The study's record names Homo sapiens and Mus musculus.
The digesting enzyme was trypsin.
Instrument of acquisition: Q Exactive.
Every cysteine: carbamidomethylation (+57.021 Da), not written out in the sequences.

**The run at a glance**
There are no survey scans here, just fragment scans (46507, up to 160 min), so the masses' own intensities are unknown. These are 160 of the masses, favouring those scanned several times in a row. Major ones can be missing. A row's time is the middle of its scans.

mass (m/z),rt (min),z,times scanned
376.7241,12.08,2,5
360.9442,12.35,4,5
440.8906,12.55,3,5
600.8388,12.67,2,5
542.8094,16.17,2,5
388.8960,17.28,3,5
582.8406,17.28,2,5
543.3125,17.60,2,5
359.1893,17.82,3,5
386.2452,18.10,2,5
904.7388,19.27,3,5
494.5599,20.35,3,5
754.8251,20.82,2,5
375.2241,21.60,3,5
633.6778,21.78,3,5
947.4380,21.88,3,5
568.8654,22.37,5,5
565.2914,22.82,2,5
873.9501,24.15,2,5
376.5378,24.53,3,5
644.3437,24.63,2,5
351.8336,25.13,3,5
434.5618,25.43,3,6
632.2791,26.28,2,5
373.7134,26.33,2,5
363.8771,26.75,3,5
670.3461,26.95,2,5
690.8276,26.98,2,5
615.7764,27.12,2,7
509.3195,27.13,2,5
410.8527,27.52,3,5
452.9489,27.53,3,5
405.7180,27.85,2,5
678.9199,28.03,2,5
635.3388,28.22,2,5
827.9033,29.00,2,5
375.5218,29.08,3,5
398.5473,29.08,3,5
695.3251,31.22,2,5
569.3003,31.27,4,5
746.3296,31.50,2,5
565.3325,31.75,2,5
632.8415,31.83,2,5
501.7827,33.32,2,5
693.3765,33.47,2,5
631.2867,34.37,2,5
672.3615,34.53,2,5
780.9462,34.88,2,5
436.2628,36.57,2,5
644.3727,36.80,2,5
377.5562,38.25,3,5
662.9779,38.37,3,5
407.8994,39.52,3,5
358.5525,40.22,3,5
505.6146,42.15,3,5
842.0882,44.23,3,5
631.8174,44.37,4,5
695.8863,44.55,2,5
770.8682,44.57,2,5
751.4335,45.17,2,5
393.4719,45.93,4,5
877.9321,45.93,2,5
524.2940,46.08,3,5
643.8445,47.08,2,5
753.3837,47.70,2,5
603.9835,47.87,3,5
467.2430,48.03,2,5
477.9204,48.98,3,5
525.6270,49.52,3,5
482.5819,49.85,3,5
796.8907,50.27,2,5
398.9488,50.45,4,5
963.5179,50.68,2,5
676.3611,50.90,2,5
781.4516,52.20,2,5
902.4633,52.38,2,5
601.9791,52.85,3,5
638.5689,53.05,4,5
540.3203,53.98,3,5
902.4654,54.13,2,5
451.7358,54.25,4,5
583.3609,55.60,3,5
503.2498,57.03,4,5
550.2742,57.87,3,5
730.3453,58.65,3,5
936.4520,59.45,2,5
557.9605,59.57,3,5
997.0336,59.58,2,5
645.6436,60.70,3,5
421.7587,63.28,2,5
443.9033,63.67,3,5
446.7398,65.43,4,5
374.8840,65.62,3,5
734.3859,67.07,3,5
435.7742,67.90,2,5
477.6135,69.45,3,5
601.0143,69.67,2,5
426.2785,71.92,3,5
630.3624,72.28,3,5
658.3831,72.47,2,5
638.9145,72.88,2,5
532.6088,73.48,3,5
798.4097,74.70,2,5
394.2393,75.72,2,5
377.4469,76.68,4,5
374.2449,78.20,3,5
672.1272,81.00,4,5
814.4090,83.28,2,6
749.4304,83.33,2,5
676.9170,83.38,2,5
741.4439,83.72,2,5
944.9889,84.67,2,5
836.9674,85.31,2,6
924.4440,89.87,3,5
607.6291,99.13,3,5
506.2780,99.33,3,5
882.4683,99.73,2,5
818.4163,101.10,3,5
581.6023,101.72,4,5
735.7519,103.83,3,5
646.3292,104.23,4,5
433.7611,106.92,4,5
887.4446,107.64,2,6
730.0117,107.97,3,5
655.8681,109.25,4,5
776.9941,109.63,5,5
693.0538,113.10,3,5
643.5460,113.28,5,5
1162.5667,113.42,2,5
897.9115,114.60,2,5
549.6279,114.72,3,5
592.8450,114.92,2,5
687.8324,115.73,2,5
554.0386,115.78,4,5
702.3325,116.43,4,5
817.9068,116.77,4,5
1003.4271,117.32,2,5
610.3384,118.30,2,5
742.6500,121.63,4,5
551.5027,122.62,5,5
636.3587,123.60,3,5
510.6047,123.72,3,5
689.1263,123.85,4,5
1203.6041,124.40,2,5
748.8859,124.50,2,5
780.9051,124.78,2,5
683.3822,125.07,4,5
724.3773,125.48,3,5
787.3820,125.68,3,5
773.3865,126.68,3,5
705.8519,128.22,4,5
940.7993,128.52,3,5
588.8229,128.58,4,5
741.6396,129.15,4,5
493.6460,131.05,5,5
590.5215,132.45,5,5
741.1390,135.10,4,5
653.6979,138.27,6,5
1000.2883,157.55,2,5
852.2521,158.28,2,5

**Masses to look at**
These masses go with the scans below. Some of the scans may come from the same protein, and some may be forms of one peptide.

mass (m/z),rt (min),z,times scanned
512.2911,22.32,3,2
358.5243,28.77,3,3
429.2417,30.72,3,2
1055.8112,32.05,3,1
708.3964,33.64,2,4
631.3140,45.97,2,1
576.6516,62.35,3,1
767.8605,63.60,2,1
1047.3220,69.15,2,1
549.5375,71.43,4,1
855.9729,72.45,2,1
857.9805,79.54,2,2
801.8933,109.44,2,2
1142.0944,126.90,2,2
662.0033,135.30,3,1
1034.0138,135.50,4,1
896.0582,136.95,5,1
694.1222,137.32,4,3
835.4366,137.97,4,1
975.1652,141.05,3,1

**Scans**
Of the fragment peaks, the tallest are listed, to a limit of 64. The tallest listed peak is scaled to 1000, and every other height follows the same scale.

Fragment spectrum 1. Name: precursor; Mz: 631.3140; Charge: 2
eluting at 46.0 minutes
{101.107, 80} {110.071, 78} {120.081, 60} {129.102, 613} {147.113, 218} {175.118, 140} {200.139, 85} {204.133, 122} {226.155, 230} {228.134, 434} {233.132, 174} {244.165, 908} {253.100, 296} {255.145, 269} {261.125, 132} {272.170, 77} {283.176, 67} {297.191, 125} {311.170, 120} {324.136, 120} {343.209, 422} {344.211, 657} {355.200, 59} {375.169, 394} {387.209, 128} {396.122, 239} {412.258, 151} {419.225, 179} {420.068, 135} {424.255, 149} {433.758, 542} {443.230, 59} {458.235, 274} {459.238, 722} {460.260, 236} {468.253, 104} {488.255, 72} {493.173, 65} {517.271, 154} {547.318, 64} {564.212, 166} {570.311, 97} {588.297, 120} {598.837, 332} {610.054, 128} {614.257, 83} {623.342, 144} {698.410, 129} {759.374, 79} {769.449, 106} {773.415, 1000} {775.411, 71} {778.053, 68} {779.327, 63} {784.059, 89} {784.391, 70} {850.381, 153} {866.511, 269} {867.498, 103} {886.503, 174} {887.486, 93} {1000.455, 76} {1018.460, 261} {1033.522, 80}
Peaks accounted for: 147.11 = y1 +K, 244.17 = y2 +P, 412.26 = y4 +PA, 698.41 = y7 +KSA, 769.45 = y8 +A, 866.51 = y9 +P, 433.76 = y9 2+, 396.12 = b3 +M[Oxidation]PE[Cation:Na], 493.17 = b4 +P, 564.21 = b5 +A, 779.33 = b7 +KS, 850.38 = b8 +A, 1018.46 = b10 +PA, 129.10 = y1-H2O, 226.16 = y2-H2O, 297.19 = y3-H2O, 1000.46 = b10-H2O, 101.11 = immonium K
Suggested sequence: M[Oxidation]PEPAKSAPAPK with a sodium ion in place of a proton (+21.982 Da) (unlocalised) (90%)

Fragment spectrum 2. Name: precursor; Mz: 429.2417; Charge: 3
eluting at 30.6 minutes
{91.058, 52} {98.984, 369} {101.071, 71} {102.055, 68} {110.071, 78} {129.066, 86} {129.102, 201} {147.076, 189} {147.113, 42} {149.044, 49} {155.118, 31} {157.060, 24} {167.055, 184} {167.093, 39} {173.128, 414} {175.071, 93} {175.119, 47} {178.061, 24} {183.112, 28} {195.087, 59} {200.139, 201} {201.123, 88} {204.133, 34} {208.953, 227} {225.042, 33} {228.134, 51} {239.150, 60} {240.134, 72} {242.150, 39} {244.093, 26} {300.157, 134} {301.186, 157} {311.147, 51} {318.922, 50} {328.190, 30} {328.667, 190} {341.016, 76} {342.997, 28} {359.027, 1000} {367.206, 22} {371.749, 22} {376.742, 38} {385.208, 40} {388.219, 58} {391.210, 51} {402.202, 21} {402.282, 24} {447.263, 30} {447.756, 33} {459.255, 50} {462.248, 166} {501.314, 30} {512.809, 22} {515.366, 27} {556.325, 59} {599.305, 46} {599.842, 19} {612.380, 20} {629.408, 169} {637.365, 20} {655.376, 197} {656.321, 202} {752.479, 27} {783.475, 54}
Peaks accounted for: 147.11 = y1 +K, 204.13 = y2 +G, 301.19 = y3 +P, 388.22 = y4 +S, 459.26 = y5 +A, 655.38 = y7 +PV, 328.19 = y7 2+, 783.48 = y8 +K, 512.81 = y10 2+ +LQ, 556.33 = y11 2+ +S, 599.84 = y12 2+ +S, 175.07 = b2 +SS, 129.10 = y1-H2O, 637.37 = y7-H2O, 447.26 = y9-H2O 2+, 447.76 = y9-NH3 2+, 157.06 = b2-H2O, 244.09 = b3-H2O, 147.08 = a2, 101.07 = immonium Q
Suggested sequence: SSSLQKPVASPGK (99%)

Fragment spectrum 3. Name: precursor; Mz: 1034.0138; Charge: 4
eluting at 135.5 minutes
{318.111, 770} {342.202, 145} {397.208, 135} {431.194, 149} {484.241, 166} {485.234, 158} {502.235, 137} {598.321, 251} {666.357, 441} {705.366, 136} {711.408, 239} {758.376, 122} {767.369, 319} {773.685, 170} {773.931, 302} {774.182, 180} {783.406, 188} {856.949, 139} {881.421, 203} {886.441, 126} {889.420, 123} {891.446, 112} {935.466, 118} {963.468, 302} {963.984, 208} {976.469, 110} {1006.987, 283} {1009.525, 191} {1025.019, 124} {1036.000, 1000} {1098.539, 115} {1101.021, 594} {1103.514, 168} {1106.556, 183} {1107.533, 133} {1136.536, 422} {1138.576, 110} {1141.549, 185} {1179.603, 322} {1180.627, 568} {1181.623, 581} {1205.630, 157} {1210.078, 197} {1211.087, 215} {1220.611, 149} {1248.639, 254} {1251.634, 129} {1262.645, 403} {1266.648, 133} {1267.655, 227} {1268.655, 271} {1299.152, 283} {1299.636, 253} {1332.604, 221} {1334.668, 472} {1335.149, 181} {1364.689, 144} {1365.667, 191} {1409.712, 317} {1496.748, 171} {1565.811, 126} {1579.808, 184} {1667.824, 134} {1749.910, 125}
Peaks accounted for: 397.21 = y3 +YSK, 484.24 = y4 +S, 767.37 = y6 +PW, 881.42 = y7 +N, 1205.63 = y10 +PVK, 1262.65 = y11 +G, 1409.71 = y12 +F, 705.37 = y12 2+, 1565.81 = y14 +GV, 783.41 = y14 2+, 891.45 = y16 2+ +TD, 963.47 = y18 2+ +GS, 1006.99 = y19 2+ +S, 1101.02 = y21 2+ +MG, 1136.54 = y22 2+ +A, 1210.08 = y23 2+ +F, 342.20 = b3 +LLD, 598.32 = b6 +QGA, 711.41 = b7 +L, 856.95 = b16 2+
Suggested sequence: LLDQGALLMGKTNLDEFAMGSGSTDGVFGPVKNPWSYSK via the M+2 peak (90%)

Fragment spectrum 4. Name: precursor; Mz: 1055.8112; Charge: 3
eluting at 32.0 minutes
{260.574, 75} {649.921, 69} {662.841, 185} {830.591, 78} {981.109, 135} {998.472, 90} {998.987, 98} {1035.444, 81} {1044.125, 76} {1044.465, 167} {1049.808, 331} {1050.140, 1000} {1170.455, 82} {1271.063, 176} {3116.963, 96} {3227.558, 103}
Peaks accounted for: 662.84 = y11 2+, 998.47 = y17 2+, 1170.46 = b10, 1049.81 = parent-H2O 3+, 1050.14 = parent-NH3 3+
Suggested sequence: QPREDGNEEDKENQGDETQGQQPPQRR (60%); else another sequence or form (40%)

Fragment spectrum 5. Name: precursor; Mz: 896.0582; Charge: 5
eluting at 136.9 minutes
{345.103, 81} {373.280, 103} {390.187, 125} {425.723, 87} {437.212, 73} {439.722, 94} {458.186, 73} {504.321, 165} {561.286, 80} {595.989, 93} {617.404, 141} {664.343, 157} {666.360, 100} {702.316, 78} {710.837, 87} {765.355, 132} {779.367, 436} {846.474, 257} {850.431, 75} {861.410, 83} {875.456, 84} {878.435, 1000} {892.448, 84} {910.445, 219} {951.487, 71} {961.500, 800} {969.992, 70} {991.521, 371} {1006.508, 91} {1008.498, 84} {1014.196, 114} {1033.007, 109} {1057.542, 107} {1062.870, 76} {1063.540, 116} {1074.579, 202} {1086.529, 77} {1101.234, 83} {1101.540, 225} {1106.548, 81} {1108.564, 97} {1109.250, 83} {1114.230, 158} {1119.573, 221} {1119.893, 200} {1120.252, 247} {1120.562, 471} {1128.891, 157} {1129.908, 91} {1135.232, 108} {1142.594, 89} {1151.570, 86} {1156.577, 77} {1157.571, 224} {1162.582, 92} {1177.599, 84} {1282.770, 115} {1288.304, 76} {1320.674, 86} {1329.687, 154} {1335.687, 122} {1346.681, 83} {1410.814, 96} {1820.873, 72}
Peaks accounted for: 373.28 = y3 +LIK, 504.32 = y4 +M, 617.40 = y5 +I, 846.47 = y7 +ND, 961.50 = y8 +D, 1074.58 = y9 +L, 910.45 = y16 2+, 1142.59 = y20 2+, 1119.57 = y30 3+, 1162.58 = y31 3+ +E, 437.21 = b4, 664.34 = b6 +NI, 779.37 = b7 +D, 390.19 = b7 2+, 878.44 = b8 +V, 439.72 = b8 2+, 991.52 = b9 +L, 1120.56 = b10 +E, 710.84 = b13 2+ +GNE, 1033.01 = b19 2+, 861.41 = b8-NH3, 1320.67 = b24-NH3 2+, 892.45 = parent-H2O 5+, 345.10 = int. DND, 458.19 = int. LDND
Suggested sequence: LGEHNIDVLEGNEQFINAAKIITHPNFN[Deamidated]GNTLDNDIMLIK (65%); else LGEHNIDVLEGNEQFINAAKIITHPN[Deamidated]FNGNTLDNDIMLIK (20%); else another sequence or form (15%)
The site of the modification is ambiguous.

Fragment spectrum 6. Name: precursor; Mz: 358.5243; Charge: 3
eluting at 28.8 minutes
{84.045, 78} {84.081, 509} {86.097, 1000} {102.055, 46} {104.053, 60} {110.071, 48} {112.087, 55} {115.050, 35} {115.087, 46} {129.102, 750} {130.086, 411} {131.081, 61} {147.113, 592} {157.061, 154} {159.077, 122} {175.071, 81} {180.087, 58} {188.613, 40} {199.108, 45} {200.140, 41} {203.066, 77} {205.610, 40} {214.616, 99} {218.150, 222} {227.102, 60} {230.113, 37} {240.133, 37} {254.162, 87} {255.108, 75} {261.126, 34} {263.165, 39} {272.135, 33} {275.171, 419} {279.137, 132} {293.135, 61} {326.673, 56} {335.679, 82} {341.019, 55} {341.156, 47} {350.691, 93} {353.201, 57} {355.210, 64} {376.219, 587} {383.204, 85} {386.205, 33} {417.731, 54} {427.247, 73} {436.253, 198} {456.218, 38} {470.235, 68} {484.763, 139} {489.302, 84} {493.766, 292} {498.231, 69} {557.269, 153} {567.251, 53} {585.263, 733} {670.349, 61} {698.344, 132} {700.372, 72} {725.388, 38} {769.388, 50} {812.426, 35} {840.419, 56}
Peaks accounted for: 147.11 = y1 +K, 218.15 = y2 +A, 275.17 = y3 +G, 376.22 = y4 +T, 188.61 = y4 2+, 489.30 = y5 +L, 436.25 = y8 2+ +RPE, 493.77 = y9 2+ +D, 203.07 = b2 +SD, 180.09 = b3 2+ +R, 456.22 = b4 +P, 585.26 = b5 +E, 293.14 = b5 2+, 698.34 = b6 +L, 129.10 = y1-H2O, 130.09 = y1-NH3, 200.14 = y2-H2O, 427.25 = y8-H2O 2+, 484.76 = y9-H2O 2+, 341.16 = b3-H2O, 567.25 = b5-H2O, 175.07 = a2, 557.27 = a5, 670.35 = a6, 131.08 = int. TG-CO, 159.08 = int. TG, 199.11 = int. PE-CO, 227.10 = int. PE, 230.11 = int. TGA, 254.16 = int. RP, 272.14 = int. DR, 383.20 = int. RPE, 498.23 = int. DRPE, 84.05 = immonium E-H2O, 84.08 = immonium K-NH3, 86.10 = immonium L/I, 102.06 = immonium E, 112.09 = immonium R-NH3
Suggested sequence: SDRPELTGAK (99%)

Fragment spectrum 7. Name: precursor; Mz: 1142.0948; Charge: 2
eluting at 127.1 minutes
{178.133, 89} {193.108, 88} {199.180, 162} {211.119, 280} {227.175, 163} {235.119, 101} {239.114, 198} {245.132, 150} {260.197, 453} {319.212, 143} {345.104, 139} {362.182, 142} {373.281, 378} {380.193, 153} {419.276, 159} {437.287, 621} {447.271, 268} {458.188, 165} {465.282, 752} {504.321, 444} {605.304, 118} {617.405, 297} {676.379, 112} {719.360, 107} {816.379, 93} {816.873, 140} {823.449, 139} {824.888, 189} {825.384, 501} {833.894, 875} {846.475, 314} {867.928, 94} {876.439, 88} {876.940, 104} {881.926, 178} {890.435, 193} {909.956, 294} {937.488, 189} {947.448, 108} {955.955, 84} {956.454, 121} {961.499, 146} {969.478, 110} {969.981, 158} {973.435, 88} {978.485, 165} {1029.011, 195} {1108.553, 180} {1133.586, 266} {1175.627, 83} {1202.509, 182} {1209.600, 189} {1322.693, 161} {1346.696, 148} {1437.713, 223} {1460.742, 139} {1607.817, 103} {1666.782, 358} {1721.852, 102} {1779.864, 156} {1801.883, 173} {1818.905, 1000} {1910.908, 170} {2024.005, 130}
Peaks accounted for: 260.20 = y2 +IK, 373.28 = y3 +L, 504.32 = y4 +M, 617.41 = y5 +I, 846.48 = y7 +ND, 961.50 = y8 +D, 1175.63 = y10 +TL, 1346.70 = y12 +GN, 1460.74 = y13 +N, 1607.82 = y14 +F, 1721.85 = y15 +N, 1818.91 = y16 +P, 909.96 = y16 2+, 978.49 = y17 2+ +H, 1029.01 = y18 2+ +T, 227.18 = b2 +II, 465.28 = b4 +TH, 676.38 = b6 +PN, 823.45 = b7 +F, 937.49 = b8 +N, 1108.55 = b10 +GN, 1209.60 = b11 +T, 605.30 = b11 2+, 1322.69 = b12 +L, 1437.71 = b13 +D, 719.36 = b13 2+, 1666.78 = b15 +ND, 833.89 = b15 2+, 1779.86 = b16 +I, 890.44 = b16 2+, 1910.91 = b17 +M, 955.96 = b17 2+, 2024.01 = b18 +L, 1801.88 = y16-NH3, 969.48 = y17-H2O 2+, 969.98 = y17-NH3 2+, 447.27 = b4-H2O, 824.89 = b15-H2O 2+, 825.38 = b15-NH3 2+, 881.93 = b16-NH3 2+, 947.45 = b17-NH3 2+, 199.18 = a2, 437.29 = a4, 1133.59 = parent-NH3 2+, 211.12 = int. TH-CO, 235.12 = int. HP, 239.11 = int. TH, 245.13 = int. IM, 345.10 = int. DND, 458.19 = int. LDND, 956.45 = b17 2+ isotope
Suggested sequence: IITHPNFNGNTLDNDIMLIK (99%)

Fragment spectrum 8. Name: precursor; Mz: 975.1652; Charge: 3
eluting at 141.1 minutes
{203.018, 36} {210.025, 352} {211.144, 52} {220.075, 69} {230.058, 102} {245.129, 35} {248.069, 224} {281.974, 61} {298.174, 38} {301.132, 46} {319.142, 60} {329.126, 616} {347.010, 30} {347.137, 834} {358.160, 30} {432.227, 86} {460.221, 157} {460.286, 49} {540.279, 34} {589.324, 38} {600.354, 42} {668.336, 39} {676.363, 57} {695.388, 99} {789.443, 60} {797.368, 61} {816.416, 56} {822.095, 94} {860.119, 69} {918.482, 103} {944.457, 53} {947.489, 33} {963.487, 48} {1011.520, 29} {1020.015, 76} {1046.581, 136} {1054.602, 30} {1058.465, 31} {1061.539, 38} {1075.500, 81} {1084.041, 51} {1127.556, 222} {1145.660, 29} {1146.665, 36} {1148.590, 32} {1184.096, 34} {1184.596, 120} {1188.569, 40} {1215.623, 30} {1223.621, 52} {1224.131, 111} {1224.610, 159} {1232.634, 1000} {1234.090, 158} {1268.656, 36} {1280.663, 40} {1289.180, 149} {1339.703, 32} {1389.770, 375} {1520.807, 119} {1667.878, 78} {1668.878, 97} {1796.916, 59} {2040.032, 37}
Peaks accounted for: 460.29 = y4, 589.32 = y5 +E, 676.36 = y6 +S, 789.44 = y7 +L, 918.48 = y8 +E, 1046.58 = y9 +K, 1145.66 = y10 +V, 1389.77 = y12 +PF, 695.39 = y12 2+, 1520.81 = y13 +M, 1667.88 = y14 +F, 1796.92 = y15 +E, 1020.02 = y17 2+ +NQ, 1084.04 = y18 2+ +Q, 1184.10 = y20 2+ +LS, 1232.63 = y21 2+ +P, 1289.18 = y22 2+ +L, 248.07 = b2 +CS, 347.14 = b3 +V, 460.22 = b4 +L, 1127.56 = b10, 1223.62 = y21-H2O 2+, 1280.66 = y22-NH3 2+, 230.06 = b2-H2O, 329.13 = b3-H2O, 220.08 = a2, 319.14 = a3, 432.23 = a4, 211.14 = int. LP, 245.13 = int. PF, 298.17 = int. PLS, 540.28 = int. PLSQN, 668.34 = int. PLSQNQ, 1146.67 = y10 isotope, 1224.13 = y21-H2O 2+ isotope, 1668.88 = y14 isotope
Suggested sequence: CSVLPLSQNQEFMPFVKELSEALTR (99%)

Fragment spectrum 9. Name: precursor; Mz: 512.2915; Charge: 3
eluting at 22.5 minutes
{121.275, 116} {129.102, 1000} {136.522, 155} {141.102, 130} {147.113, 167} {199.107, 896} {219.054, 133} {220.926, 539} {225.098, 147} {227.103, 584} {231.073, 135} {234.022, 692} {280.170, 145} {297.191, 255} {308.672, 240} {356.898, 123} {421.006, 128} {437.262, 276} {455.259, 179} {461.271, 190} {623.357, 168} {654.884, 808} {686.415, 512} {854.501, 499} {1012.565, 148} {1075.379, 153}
Peaks accounted for: 147.11 = y1 +K, 461.27 = y4 +K[Acetyl]GS, 686.42 = y6 +PK, 854.50 = y8 +PA, 1012.57 = y10 +SA, 654.88 = y13 2+ +PAK, 227.10 = b2 +PE, 129.10 = y1-H2O, 199.11 = a2, 297.19 = int. PAK, 455.26 = int. PAKSA
Suggested sequence: PEPAKSAPAPKK[Acetyl]GSK (80%); else PEPAKSAPAPK[Acetyl]KGSK (5%)
The site of the modification is ambiguous.

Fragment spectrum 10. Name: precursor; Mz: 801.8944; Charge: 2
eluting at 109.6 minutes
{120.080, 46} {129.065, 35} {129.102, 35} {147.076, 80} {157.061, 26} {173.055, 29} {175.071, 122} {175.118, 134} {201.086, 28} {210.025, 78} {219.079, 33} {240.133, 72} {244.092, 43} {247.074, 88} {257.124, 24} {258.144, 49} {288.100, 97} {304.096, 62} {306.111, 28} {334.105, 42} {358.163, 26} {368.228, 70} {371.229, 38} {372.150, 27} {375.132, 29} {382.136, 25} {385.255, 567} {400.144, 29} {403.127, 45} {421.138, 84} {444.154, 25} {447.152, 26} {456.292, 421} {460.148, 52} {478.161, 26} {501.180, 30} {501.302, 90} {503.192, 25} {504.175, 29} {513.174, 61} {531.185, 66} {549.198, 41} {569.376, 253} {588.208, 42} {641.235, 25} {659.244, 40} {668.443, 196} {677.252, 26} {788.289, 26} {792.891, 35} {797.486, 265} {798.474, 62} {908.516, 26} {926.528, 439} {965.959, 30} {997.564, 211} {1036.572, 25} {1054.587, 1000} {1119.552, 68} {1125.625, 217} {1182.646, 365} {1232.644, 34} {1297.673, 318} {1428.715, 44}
Peaks accounted for: 175.12 = y1 +R, 385.26 = y3 +PL, 456.29 = y4 +A, 569.38 = y5 +L, 668.44 = y6 +V, 797.49 = y7 +E, 926.53 = y8 +E, 997.56 = y9 +A, 1054.59 = y10 +G, 1125.63 = y11 +A, 1182.65 = y12 +G, 1297.67 = y13 +D, 1428.72 = y14 +M, 175.07 = b2 +SS, 306.11 = b3 +M, 421.14 = b4 +D, 478.16 = b5 +G, 549.20 = b6 +A, 677.25 = b8 +GA, 368.23 = y3-NH3, 908.52 = y8-H2O, 1036.57 = y10-H2O, 157.06 = b2-H2O, 288.10 = b3-H2O, 403.13 = b4-H2O, 460.15 = b5-H2O, 531.19 = b6-H2O, 588.21 = b7-H2O, 659.24 = b8-H2O, 788.29 = b9-H2O, 147.08 = a2, 792.89 = parent-H2O 2+, 129.07 = int. GA, 173.06 = int. DG, 201.09 = int. AE, 219.08 = int. SM, 244.09 = int. DGA, 247.07 = int. MD, 257.12 = int. GAGA, 304.10 = int. MDG, 334.11 = int. SMD, 375.13 = int. MDGA
Suggested sequence: SSMDGAGAEEVLAPLR (99%)

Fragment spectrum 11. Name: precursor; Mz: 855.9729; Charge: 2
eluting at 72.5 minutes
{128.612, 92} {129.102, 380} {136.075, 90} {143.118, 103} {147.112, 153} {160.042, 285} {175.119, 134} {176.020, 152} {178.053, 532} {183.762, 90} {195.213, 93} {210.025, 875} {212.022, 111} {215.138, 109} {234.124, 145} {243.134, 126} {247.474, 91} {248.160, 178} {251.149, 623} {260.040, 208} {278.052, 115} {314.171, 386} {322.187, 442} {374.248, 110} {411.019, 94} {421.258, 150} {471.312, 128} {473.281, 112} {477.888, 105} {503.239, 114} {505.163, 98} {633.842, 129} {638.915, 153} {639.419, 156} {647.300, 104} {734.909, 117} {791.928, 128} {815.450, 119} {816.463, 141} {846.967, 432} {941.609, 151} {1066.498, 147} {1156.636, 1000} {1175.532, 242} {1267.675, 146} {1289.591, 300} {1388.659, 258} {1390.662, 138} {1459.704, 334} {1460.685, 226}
Peaks accounted for: 147.11 = y1 +K, 374.25 = y3 +RA, 816.46 = y7, 1156.64 = y10 +PKD, 734.91 = y13 2+ +ALQ, 243.13 = b2 +EL, 314.17 = b3 +A, 129.10 = y1-H2O, 1267.68 = y11-NH3, 633.84 = y11-H2O 2+, 215.14 = a2, 846.97 = parent-H2O 2+
Suggested sequence: ELALQPKDDIVDRAK (90%)

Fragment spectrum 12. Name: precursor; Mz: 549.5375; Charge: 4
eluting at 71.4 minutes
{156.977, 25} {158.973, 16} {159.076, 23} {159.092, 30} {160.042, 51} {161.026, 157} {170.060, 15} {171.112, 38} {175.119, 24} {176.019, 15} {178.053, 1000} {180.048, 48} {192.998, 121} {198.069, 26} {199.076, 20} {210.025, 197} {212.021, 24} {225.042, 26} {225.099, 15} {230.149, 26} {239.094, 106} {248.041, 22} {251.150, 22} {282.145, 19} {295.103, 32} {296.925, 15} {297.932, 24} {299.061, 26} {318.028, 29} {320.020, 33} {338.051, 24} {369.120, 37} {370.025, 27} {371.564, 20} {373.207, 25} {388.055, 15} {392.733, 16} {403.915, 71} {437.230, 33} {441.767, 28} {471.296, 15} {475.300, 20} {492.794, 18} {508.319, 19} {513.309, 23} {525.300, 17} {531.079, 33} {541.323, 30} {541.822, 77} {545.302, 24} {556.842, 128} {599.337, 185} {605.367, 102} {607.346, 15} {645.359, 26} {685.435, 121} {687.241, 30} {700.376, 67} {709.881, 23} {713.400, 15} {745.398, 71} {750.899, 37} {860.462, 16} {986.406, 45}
Peaks accounted for: 475.30 = y4, 685.44 = y6 +PL, 508.32 = y9 2+ +TTK, 556.84 = y10 2+ +P, 371.56 = y10 3+, 605.37 = y11 2+ +P, 403.92 = y11 3+, 437.23 = b3 +WLH, 986.41 = b8, 159.09 = immonium W
Suggested sequence: WLHSMTDDPPTTKPLTARK (90%)

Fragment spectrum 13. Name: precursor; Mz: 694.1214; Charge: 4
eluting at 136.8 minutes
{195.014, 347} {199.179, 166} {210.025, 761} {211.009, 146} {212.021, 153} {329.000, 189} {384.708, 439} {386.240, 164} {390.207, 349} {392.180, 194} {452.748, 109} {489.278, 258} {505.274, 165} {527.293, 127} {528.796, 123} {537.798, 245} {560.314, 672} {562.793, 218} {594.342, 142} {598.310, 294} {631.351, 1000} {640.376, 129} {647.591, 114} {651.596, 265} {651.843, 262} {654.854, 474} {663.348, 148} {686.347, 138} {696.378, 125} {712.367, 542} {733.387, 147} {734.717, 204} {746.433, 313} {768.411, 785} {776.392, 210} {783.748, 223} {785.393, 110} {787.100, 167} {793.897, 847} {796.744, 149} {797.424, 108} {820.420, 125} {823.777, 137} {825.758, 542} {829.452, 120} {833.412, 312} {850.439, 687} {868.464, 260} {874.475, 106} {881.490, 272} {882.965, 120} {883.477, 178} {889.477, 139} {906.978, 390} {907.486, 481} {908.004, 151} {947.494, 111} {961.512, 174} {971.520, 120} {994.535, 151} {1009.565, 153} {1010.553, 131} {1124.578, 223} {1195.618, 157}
Peaks accounted for: 390.21 = y4, 489.28 = y5 +V, 560.31 = y6 +A, 631.35 = y7 +A, 768.41 = y8 +H, 384.71 = y8 2+, 881.49 = y9 +L, 1009.57 = y10 +Q, 505.27 = y10 2+, 1124.58 = y11 +D, 562.79 = y11 2+, 1195.62 = y12 +A, 598.31 = y12 2+, 654.85 = y13 2+ +L, 712.37 = y14 2+ +D, 793.90 = y15 2+ +Y, 850.44 = y16 2+ +L, 906.98 = y17 2+ +L, 734.72 = y20 3+ +NFK, 796.74 = y22 3+ +GE, 825.76 = y23 3+ +S, 868.46 = y24 3+ +K, 651.60 = y24 4+, 386.24 = b4, 686.35 = b7 +GEN, 833.41 = b8 +F, 961.51 = b9 +K, 537.80 = b10 2+ +L, 594.34 = b11 2+ +L, 733.39 = b13 2+ +YD, 882.97 = b16 2+ +LAD, 785.39 = y15-NH3 2+, 528.80 = b10-H2O 2+, 994.54 = b18-H2O 2+, 392.18 = int. LYD, 651.84 = y24 4+ isotope, 907.49 = y17 2+ isotope
Suggested sequence: GLKSGENFKLLYDLADQLHAAVGASR (99%)

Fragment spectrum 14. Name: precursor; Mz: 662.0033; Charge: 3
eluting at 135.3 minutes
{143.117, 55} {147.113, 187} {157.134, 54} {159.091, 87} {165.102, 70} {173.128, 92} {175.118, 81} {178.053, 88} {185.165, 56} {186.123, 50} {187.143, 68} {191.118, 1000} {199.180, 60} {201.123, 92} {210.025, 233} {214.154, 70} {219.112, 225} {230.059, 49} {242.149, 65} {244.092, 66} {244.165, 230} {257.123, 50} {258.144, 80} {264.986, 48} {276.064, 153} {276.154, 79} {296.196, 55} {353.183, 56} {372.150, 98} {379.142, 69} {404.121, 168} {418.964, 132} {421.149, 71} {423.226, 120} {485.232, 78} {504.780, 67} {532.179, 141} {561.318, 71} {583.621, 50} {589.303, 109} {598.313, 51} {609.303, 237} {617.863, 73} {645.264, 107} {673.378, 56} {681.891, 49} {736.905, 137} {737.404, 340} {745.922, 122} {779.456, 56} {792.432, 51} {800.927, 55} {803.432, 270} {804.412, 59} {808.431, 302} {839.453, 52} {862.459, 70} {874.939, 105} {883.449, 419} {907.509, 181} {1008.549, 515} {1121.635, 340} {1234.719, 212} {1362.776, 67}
Peaks accounted for: 147.11 = y1 +K, 276.15 = y2 +E, 423.23 = y3 +F, 609.30 = y4 +W, 737.40 = y5 +K, 808.43 = y6 +A, 907.51 = y7 +V, 1008.55 = y8 +T, 504.78 = y8 2+, 1121.64 = y9 +L, 561.32 = y9 2+, 1234.72 = y10 +L, 617.86 = y10 2+, 1362.78 = y11 +Q, 681.89 = y11 2+, 745.92 = y12 2+ +Q, 803.43 = y13 2+ +D, 883.45 = y14 2+ +C, 589.30 = y14 3+, 219.11 = b2 +AF, 379.14 = b3 +C, 258.14 = y2-H2O, 673.38 = y11-NH3 2+, 874.94 = y14-NH3 2+, 191.12 = a2, 173.13 = int. TV-CO, 201.12 = int. TV, 214.15 = int. QL-CO, 242.15 = int. QL, 244.09 = int. DQ, 257.12 = int. QQ, 276.06 = int. CD, 372.15 = int. DQQ, 404.12 = int. CDQ, 485.23 = int. DQQL, 532.18 = int. CDQQ, 159.09 = immonium W
Suggested sequence: AFCDQQLLTVAKWFEK (99%)

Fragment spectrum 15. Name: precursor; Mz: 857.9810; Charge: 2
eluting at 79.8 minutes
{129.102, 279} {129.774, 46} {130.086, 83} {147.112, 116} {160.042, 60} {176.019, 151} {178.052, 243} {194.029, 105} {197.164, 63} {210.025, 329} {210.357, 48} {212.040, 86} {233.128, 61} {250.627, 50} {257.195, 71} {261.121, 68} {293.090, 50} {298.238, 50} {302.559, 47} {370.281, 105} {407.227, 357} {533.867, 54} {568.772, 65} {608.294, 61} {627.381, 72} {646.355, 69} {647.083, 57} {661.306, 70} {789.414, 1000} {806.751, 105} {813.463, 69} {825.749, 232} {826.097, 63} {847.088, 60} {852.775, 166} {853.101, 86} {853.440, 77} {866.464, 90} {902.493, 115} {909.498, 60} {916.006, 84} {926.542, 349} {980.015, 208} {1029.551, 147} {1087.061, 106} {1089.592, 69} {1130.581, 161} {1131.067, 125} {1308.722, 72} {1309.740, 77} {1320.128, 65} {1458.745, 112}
Peaks accounted for: 147.11 = y1 +K, 407.23 = y3 +PY, 789.41 = y7, 902.49 = y8 +I, 1458.75 = y12, 257.20 = b2 +KK, 370.28 = b3 +I, 627.38 = b5 +QE, 813.46 = b6 +W, 926.54 = b7 +I, 1308.72 = b11, 129.10 = y1-H2O, 130.09 = y1-NH3, 646.36 = b11-NH3 2+
Suggested sequence: KKIQEWIPPSTPYK (99%)

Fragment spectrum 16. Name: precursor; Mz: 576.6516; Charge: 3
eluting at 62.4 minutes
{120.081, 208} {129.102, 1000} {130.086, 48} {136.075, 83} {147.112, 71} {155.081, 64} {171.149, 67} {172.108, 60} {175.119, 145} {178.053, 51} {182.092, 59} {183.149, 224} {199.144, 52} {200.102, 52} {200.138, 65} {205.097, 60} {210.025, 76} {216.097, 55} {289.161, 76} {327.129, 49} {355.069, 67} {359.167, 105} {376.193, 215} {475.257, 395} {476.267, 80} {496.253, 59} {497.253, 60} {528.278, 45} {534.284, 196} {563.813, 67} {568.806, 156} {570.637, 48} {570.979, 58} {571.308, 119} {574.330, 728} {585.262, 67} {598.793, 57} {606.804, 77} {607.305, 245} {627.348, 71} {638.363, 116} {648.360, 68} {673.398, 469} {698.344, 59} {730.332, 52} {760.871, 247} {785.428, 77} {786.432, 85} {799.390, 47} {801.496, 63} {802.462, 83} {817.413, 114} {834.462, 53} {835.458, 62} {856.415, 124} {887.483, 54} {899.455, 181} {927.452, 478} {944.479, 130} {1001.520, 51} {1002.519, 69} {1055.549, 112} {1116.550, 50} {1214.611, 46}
Against scan 6, this peptide measures about 654.38 Da heavier. The peaks in common include that scan's b5 and b6. Moved by the same mass: scan 6's y1 to 801.50 (y8 here).
Peaks accounted for: 175.12 = y1 +R, 289.16 = y3 +GG, 376.19 = y4 +S, 475.26 = y5 +V, 574.33 = y6 +V, 673.40 = y7 +V, 801.50 = y8 +K, 359.17 = b3 +SDR, 585.26 = b5 +PE, 698.34 = b6 +L, 799.39 = b7 +T, 856.42 = b8 +G, 927.45 = b9 +A, 1055.55 = b10 +K, 528.28 = b10 2+, 627.35 = b12 2+ +VV, 568.81 = b11-H2O 2+, 899.46 = a9, 570.98 = parent-NH3 3+, 171.15 = int. VV-CO, 199.14 = int. VV, 200.14 = int. AK
Suggested sequence: SDRPELTGAKVVVSGGR (99%)

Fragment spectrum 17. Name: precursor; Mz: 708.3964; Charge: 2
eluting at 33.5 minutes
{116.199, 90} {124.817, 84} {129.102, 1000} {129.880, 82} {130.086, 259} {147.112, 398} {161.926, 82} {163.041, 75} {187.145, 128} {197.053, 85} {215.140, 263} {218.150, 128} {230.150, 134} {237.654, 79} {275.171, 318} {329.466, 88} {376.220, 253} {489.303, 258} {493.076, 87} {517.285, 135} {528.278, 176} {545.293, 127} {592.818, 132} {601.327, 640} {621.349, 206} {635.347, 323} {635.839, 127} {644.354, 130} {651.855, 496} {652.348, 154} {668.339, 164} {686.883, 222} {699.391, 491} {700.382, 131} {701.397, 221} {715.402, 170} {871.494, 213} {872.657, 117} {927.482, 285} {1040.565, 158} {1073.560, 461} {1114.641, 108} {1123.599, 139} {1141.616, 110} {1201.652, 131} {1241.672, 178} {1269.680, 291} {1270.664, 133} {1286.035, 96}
Against scan 6, this peptide measures about 342.23 Da heavier. Shared peaks include scan 6's y1, y2, y3, y4 and y5. Moved by the same mass: that scan's b2 to 545.29 (b5 here), b5 to 927.48 (b8 here), b6 to 1040.57 (b9 here).
Peaks accounted for: 147.11 = y1 +K, 218.15 = y2 +A, 275.17 = y3 +G, 376.22 = y4 +T, 489.30 = y5 +L, 715.40 = y7 +PE, 871.49 = y8 +R, 1073.56 = y10 +SD, 1201.65 = y11 +K, 601.33 = y11 2+, 651.86 = y12 2+ +T, 215.14 = b2 +LT, 545.29 = b5 +KSD, 701.40 = b6 +R, 927.48 = b8 +PE, 1040.57 = b9 +L, 1141.62 = b10 +T, 1269.68 = b12 +GA, 635.35 = b12 2+, 129.10 = y1-H2O, 130.09 = y1-NH3, 528.28 = y10-H2O 2+, 592.82 = y11-NH3 2+, 1123.60 = b10-H2O, 187.15 = a2, 699.39 = parent-H2O 2+, 230.15 = int. TK
Suggested sequence: LTKSDRPELTGAK (99%)

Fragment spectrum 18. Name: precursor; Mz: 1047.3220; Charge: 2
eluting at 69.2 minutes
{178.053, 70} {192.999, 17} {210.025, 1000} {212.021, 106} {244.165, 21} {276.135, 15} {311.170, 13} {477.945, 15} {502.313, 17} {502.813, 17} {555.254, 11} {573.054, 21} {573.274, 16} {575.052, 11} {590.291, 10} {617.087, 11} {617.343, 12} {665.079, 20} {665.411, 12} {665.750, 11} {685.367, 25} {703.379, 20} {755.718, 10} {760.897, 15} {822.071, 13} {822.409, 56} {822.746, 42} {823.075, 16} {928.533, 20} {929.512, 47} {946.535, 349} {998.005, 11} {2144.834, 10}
Peaks accounted for: no ion series assigned
Suggested sequence: no reliable match

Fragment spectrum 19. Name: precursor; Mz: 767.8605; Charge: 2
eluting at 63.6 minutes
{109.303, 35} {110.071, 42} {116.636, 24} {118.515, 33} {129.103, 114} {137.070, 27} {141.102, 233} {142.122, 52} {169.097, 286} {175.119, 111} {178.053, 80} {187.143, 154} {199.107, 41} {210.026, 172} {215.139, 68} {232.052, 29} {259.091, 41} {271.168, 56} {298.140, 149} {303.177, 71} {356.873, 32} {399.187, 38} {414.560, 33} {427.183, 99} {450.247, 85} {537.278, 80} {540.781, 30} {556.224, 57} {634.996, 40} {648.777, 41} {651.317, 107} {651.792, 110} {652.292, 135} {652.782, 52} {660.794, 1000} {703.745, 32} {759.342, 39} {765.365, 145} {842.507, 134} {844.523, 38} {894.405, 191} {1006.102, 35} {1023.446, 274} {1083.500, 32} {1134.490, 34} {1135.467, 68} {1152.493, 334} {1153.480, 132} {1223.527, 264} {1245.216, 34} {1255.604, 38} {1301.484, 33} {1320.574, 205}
Peaks accounted for: 175.12 = y1 +R, 303.18 = y2 +Q, 450.25 = y3 +F, 537.28 = y4 +S, 651.32 = y5 +N, 765.37 = y6 +N, 894.41 = y7 +E, 1023.45 = y8 +E, 1152.49 = y9 +E, 1223.53 = y10 +A, 1320.57 = y11 +P, 660.79 = y11 2+, 215.14 = b2 +LT, 1134.49 = y9-H2O, 1135.47 = y9-NH3, 651.79 = y11-H2O 2+, 187.14 = a2, 759.34 = parent-NH3 2+, 141.10 = int. PA-CO, 169.10 = int. PA, 199.11 = int. TP, 259.09 = int. EE, 298.14 = int. PAE, 399.19 = int. TPAE, 427.18 = int. PAEE, 556.22 = int. PAEEE, 652.29 = y11-H2O 2+ isotope
Suggested sequence: LTPAEEENNSFQR (99%)

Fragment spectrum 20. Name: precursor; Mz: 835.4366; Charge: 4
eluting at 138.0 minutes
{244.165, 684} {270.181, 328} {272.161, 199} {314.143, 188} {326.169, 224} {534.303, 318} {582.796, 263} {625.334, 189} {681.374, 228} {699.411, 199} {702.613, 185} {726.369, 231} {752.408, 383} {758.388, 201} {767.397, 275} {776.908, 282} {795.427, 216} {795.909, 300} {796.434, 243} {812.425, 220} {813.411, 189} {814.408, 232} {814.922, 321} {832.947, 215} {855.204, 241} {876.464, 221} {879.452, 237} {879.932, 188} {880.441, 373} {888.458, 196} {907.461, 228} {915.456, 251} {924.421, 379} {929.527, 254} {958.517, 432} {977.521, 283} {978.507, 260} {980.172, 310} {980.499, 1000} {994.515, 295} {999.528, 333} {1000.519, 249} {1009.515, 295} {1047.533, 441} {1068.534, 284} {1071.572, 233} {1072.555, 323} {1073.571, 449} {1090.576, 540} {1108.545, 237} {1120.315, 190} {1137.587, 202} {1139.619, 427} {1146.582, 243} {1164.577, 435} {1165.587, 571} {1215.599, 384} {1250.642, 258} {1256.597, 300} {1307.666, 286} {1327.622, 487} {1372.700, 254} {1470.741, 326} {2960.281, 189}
Peaks accounted for: 534.30 = y4, 681.37 = y5 +F, 752.41 = y6 +A, 1164.58 = y9 +PWE, 582.80 = y9 2+, 1250.64 = y20 2+, 980.17 = y24 3+, 270.18 = b3 +VVA, 1165.59 = b11, 1000.52 = b26 3+, 1146.58 = y9-H2O, 726.37 = b13-NH3 2+, 977.52 = b17-H2O 2+, 326.17 = int. EPV, 980.50 = y24 3+ isotope
Suggested sequence: VVAEPVELAQEFRKFDLNSPWEAFPVYR via the M+2 peak (55%); else VVAEPVELAQEFRKFDLN[Deamidated]SPWEAFPVYR via the M+1 peak (25%); else VVAEPVELAQ[Deamidated]EFRKFDLNSPWEAFPVYR via the M+1 peak (10%)
Either deamidation, or the instrument picked a heavier isotope.

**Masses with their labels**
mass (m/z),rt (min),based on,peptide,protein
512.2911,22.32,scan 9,PEPAKSAPAPKK[Acetyl]GSK (site uncertain),H2BC12 (or a close relative)
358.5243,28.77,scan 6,SDRPELTGAK,ETFA
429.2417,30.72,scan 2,SSSLQKPVASPGK,NDUFAF1
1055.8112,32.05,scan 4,QPREDGNEEDKENQGDETQGQQPPQRR (uncertain),"YBX1, if the peptide is right"
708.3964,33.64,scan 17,LTKSDRPELTGAK,ETFA
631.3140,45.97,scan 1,M[Oxidation]PEPAKSAPAPK with a sodium ion in place of a proton (+21.982 Da); the site is not settled,H2BC12 (or a close relative)
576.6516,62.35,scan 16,SDRPELTGAKVVVSGGR,ETFA
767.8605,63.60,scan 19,LTPAEEENNSFQR,MTX3
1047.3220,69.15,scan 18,unassigned,-
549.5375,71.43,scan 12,WLHSMTDDPPTTKPLTARK,NDUFA12
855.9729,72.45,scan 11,ELALQPKDDIVDRAK,GARS1
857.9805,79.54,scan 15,KKIQEWIPPSTPYK,NDUFA12
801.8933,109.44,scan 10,SSMDGAGAEEVLAPLR,GARS1
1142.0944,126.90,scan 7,IITHPNFNGNTLDNDIMLIK,"Trypsin (P00761) of Sus scrofa, a contaminant"
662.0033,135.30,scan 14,AFCDQQLLTVAKWFEK,QRSL1
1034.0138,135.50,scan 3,LLDQGALLMGKTNLDEFAMGSGSTDGVFGPVKNPWSYSK via the M+2 peak,QRSL1
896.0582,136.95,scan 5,LGEHNIDVLEGNEQFINAAKIITHPNFN[Deamidated]GNTLDNDIMLIK (site uncertain),"Trypsin (P00761) of Sus scrofa, a contaminant"
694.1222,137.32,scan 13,GLKSGENFKLLYDLADQLHAAVGASR,ETFA
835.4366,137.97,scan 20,VVAEPVELAQEFRKFDLNSPWEAFPVYR via the M+2 peak (uncertain),NDUFS3
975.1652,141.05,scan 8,CSVLPLSQNQEFMPFVKELSEALTR,GARS1

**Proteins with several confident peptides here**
- Scans 1 and 9: 2 peptides of Histone H2B type 1-K (H2BC12, O60814). These scans cover residues 1-16 of its 126 residues. Each could also come from a close relative.
- Scans 3 and 14: 2 peptides of Glutamyl-tRNA(Gln) amidotransferase subunit A, mitochondrial (QRSL1, Q9H0R6). These scans cover residues 108-146 and 481-496 of its 528 residues.
- Scans 5 and 7: 2 peptides of Trypsin (P00761, Sus scrofa), a common contaminant. These scans cover residues 58-97 of its 231 residues.
- Scans 6, 13, 16 and 17: 4 peptides of Electron transfer flavoprotein subunit alpha, mitochondrial (ETFA, P13804). These scans cover residues 204-249 of its 333 residues.
- Scans 8, 10 and 11: 3 peptides of Glycine--tRNA ligase (GARS1, P41250). These scans cover residues 53-68, 109-123 and 616-640 of its 739 residues.
- Scans 12 and 15: 2 peptides of NADH dehydrogenase [ubiquinone] 1 alpha subcomplex subunit 12 (NDUFA12, Q9UI09). These scans cover residues 89-107 and 132-145 of its 145 residues.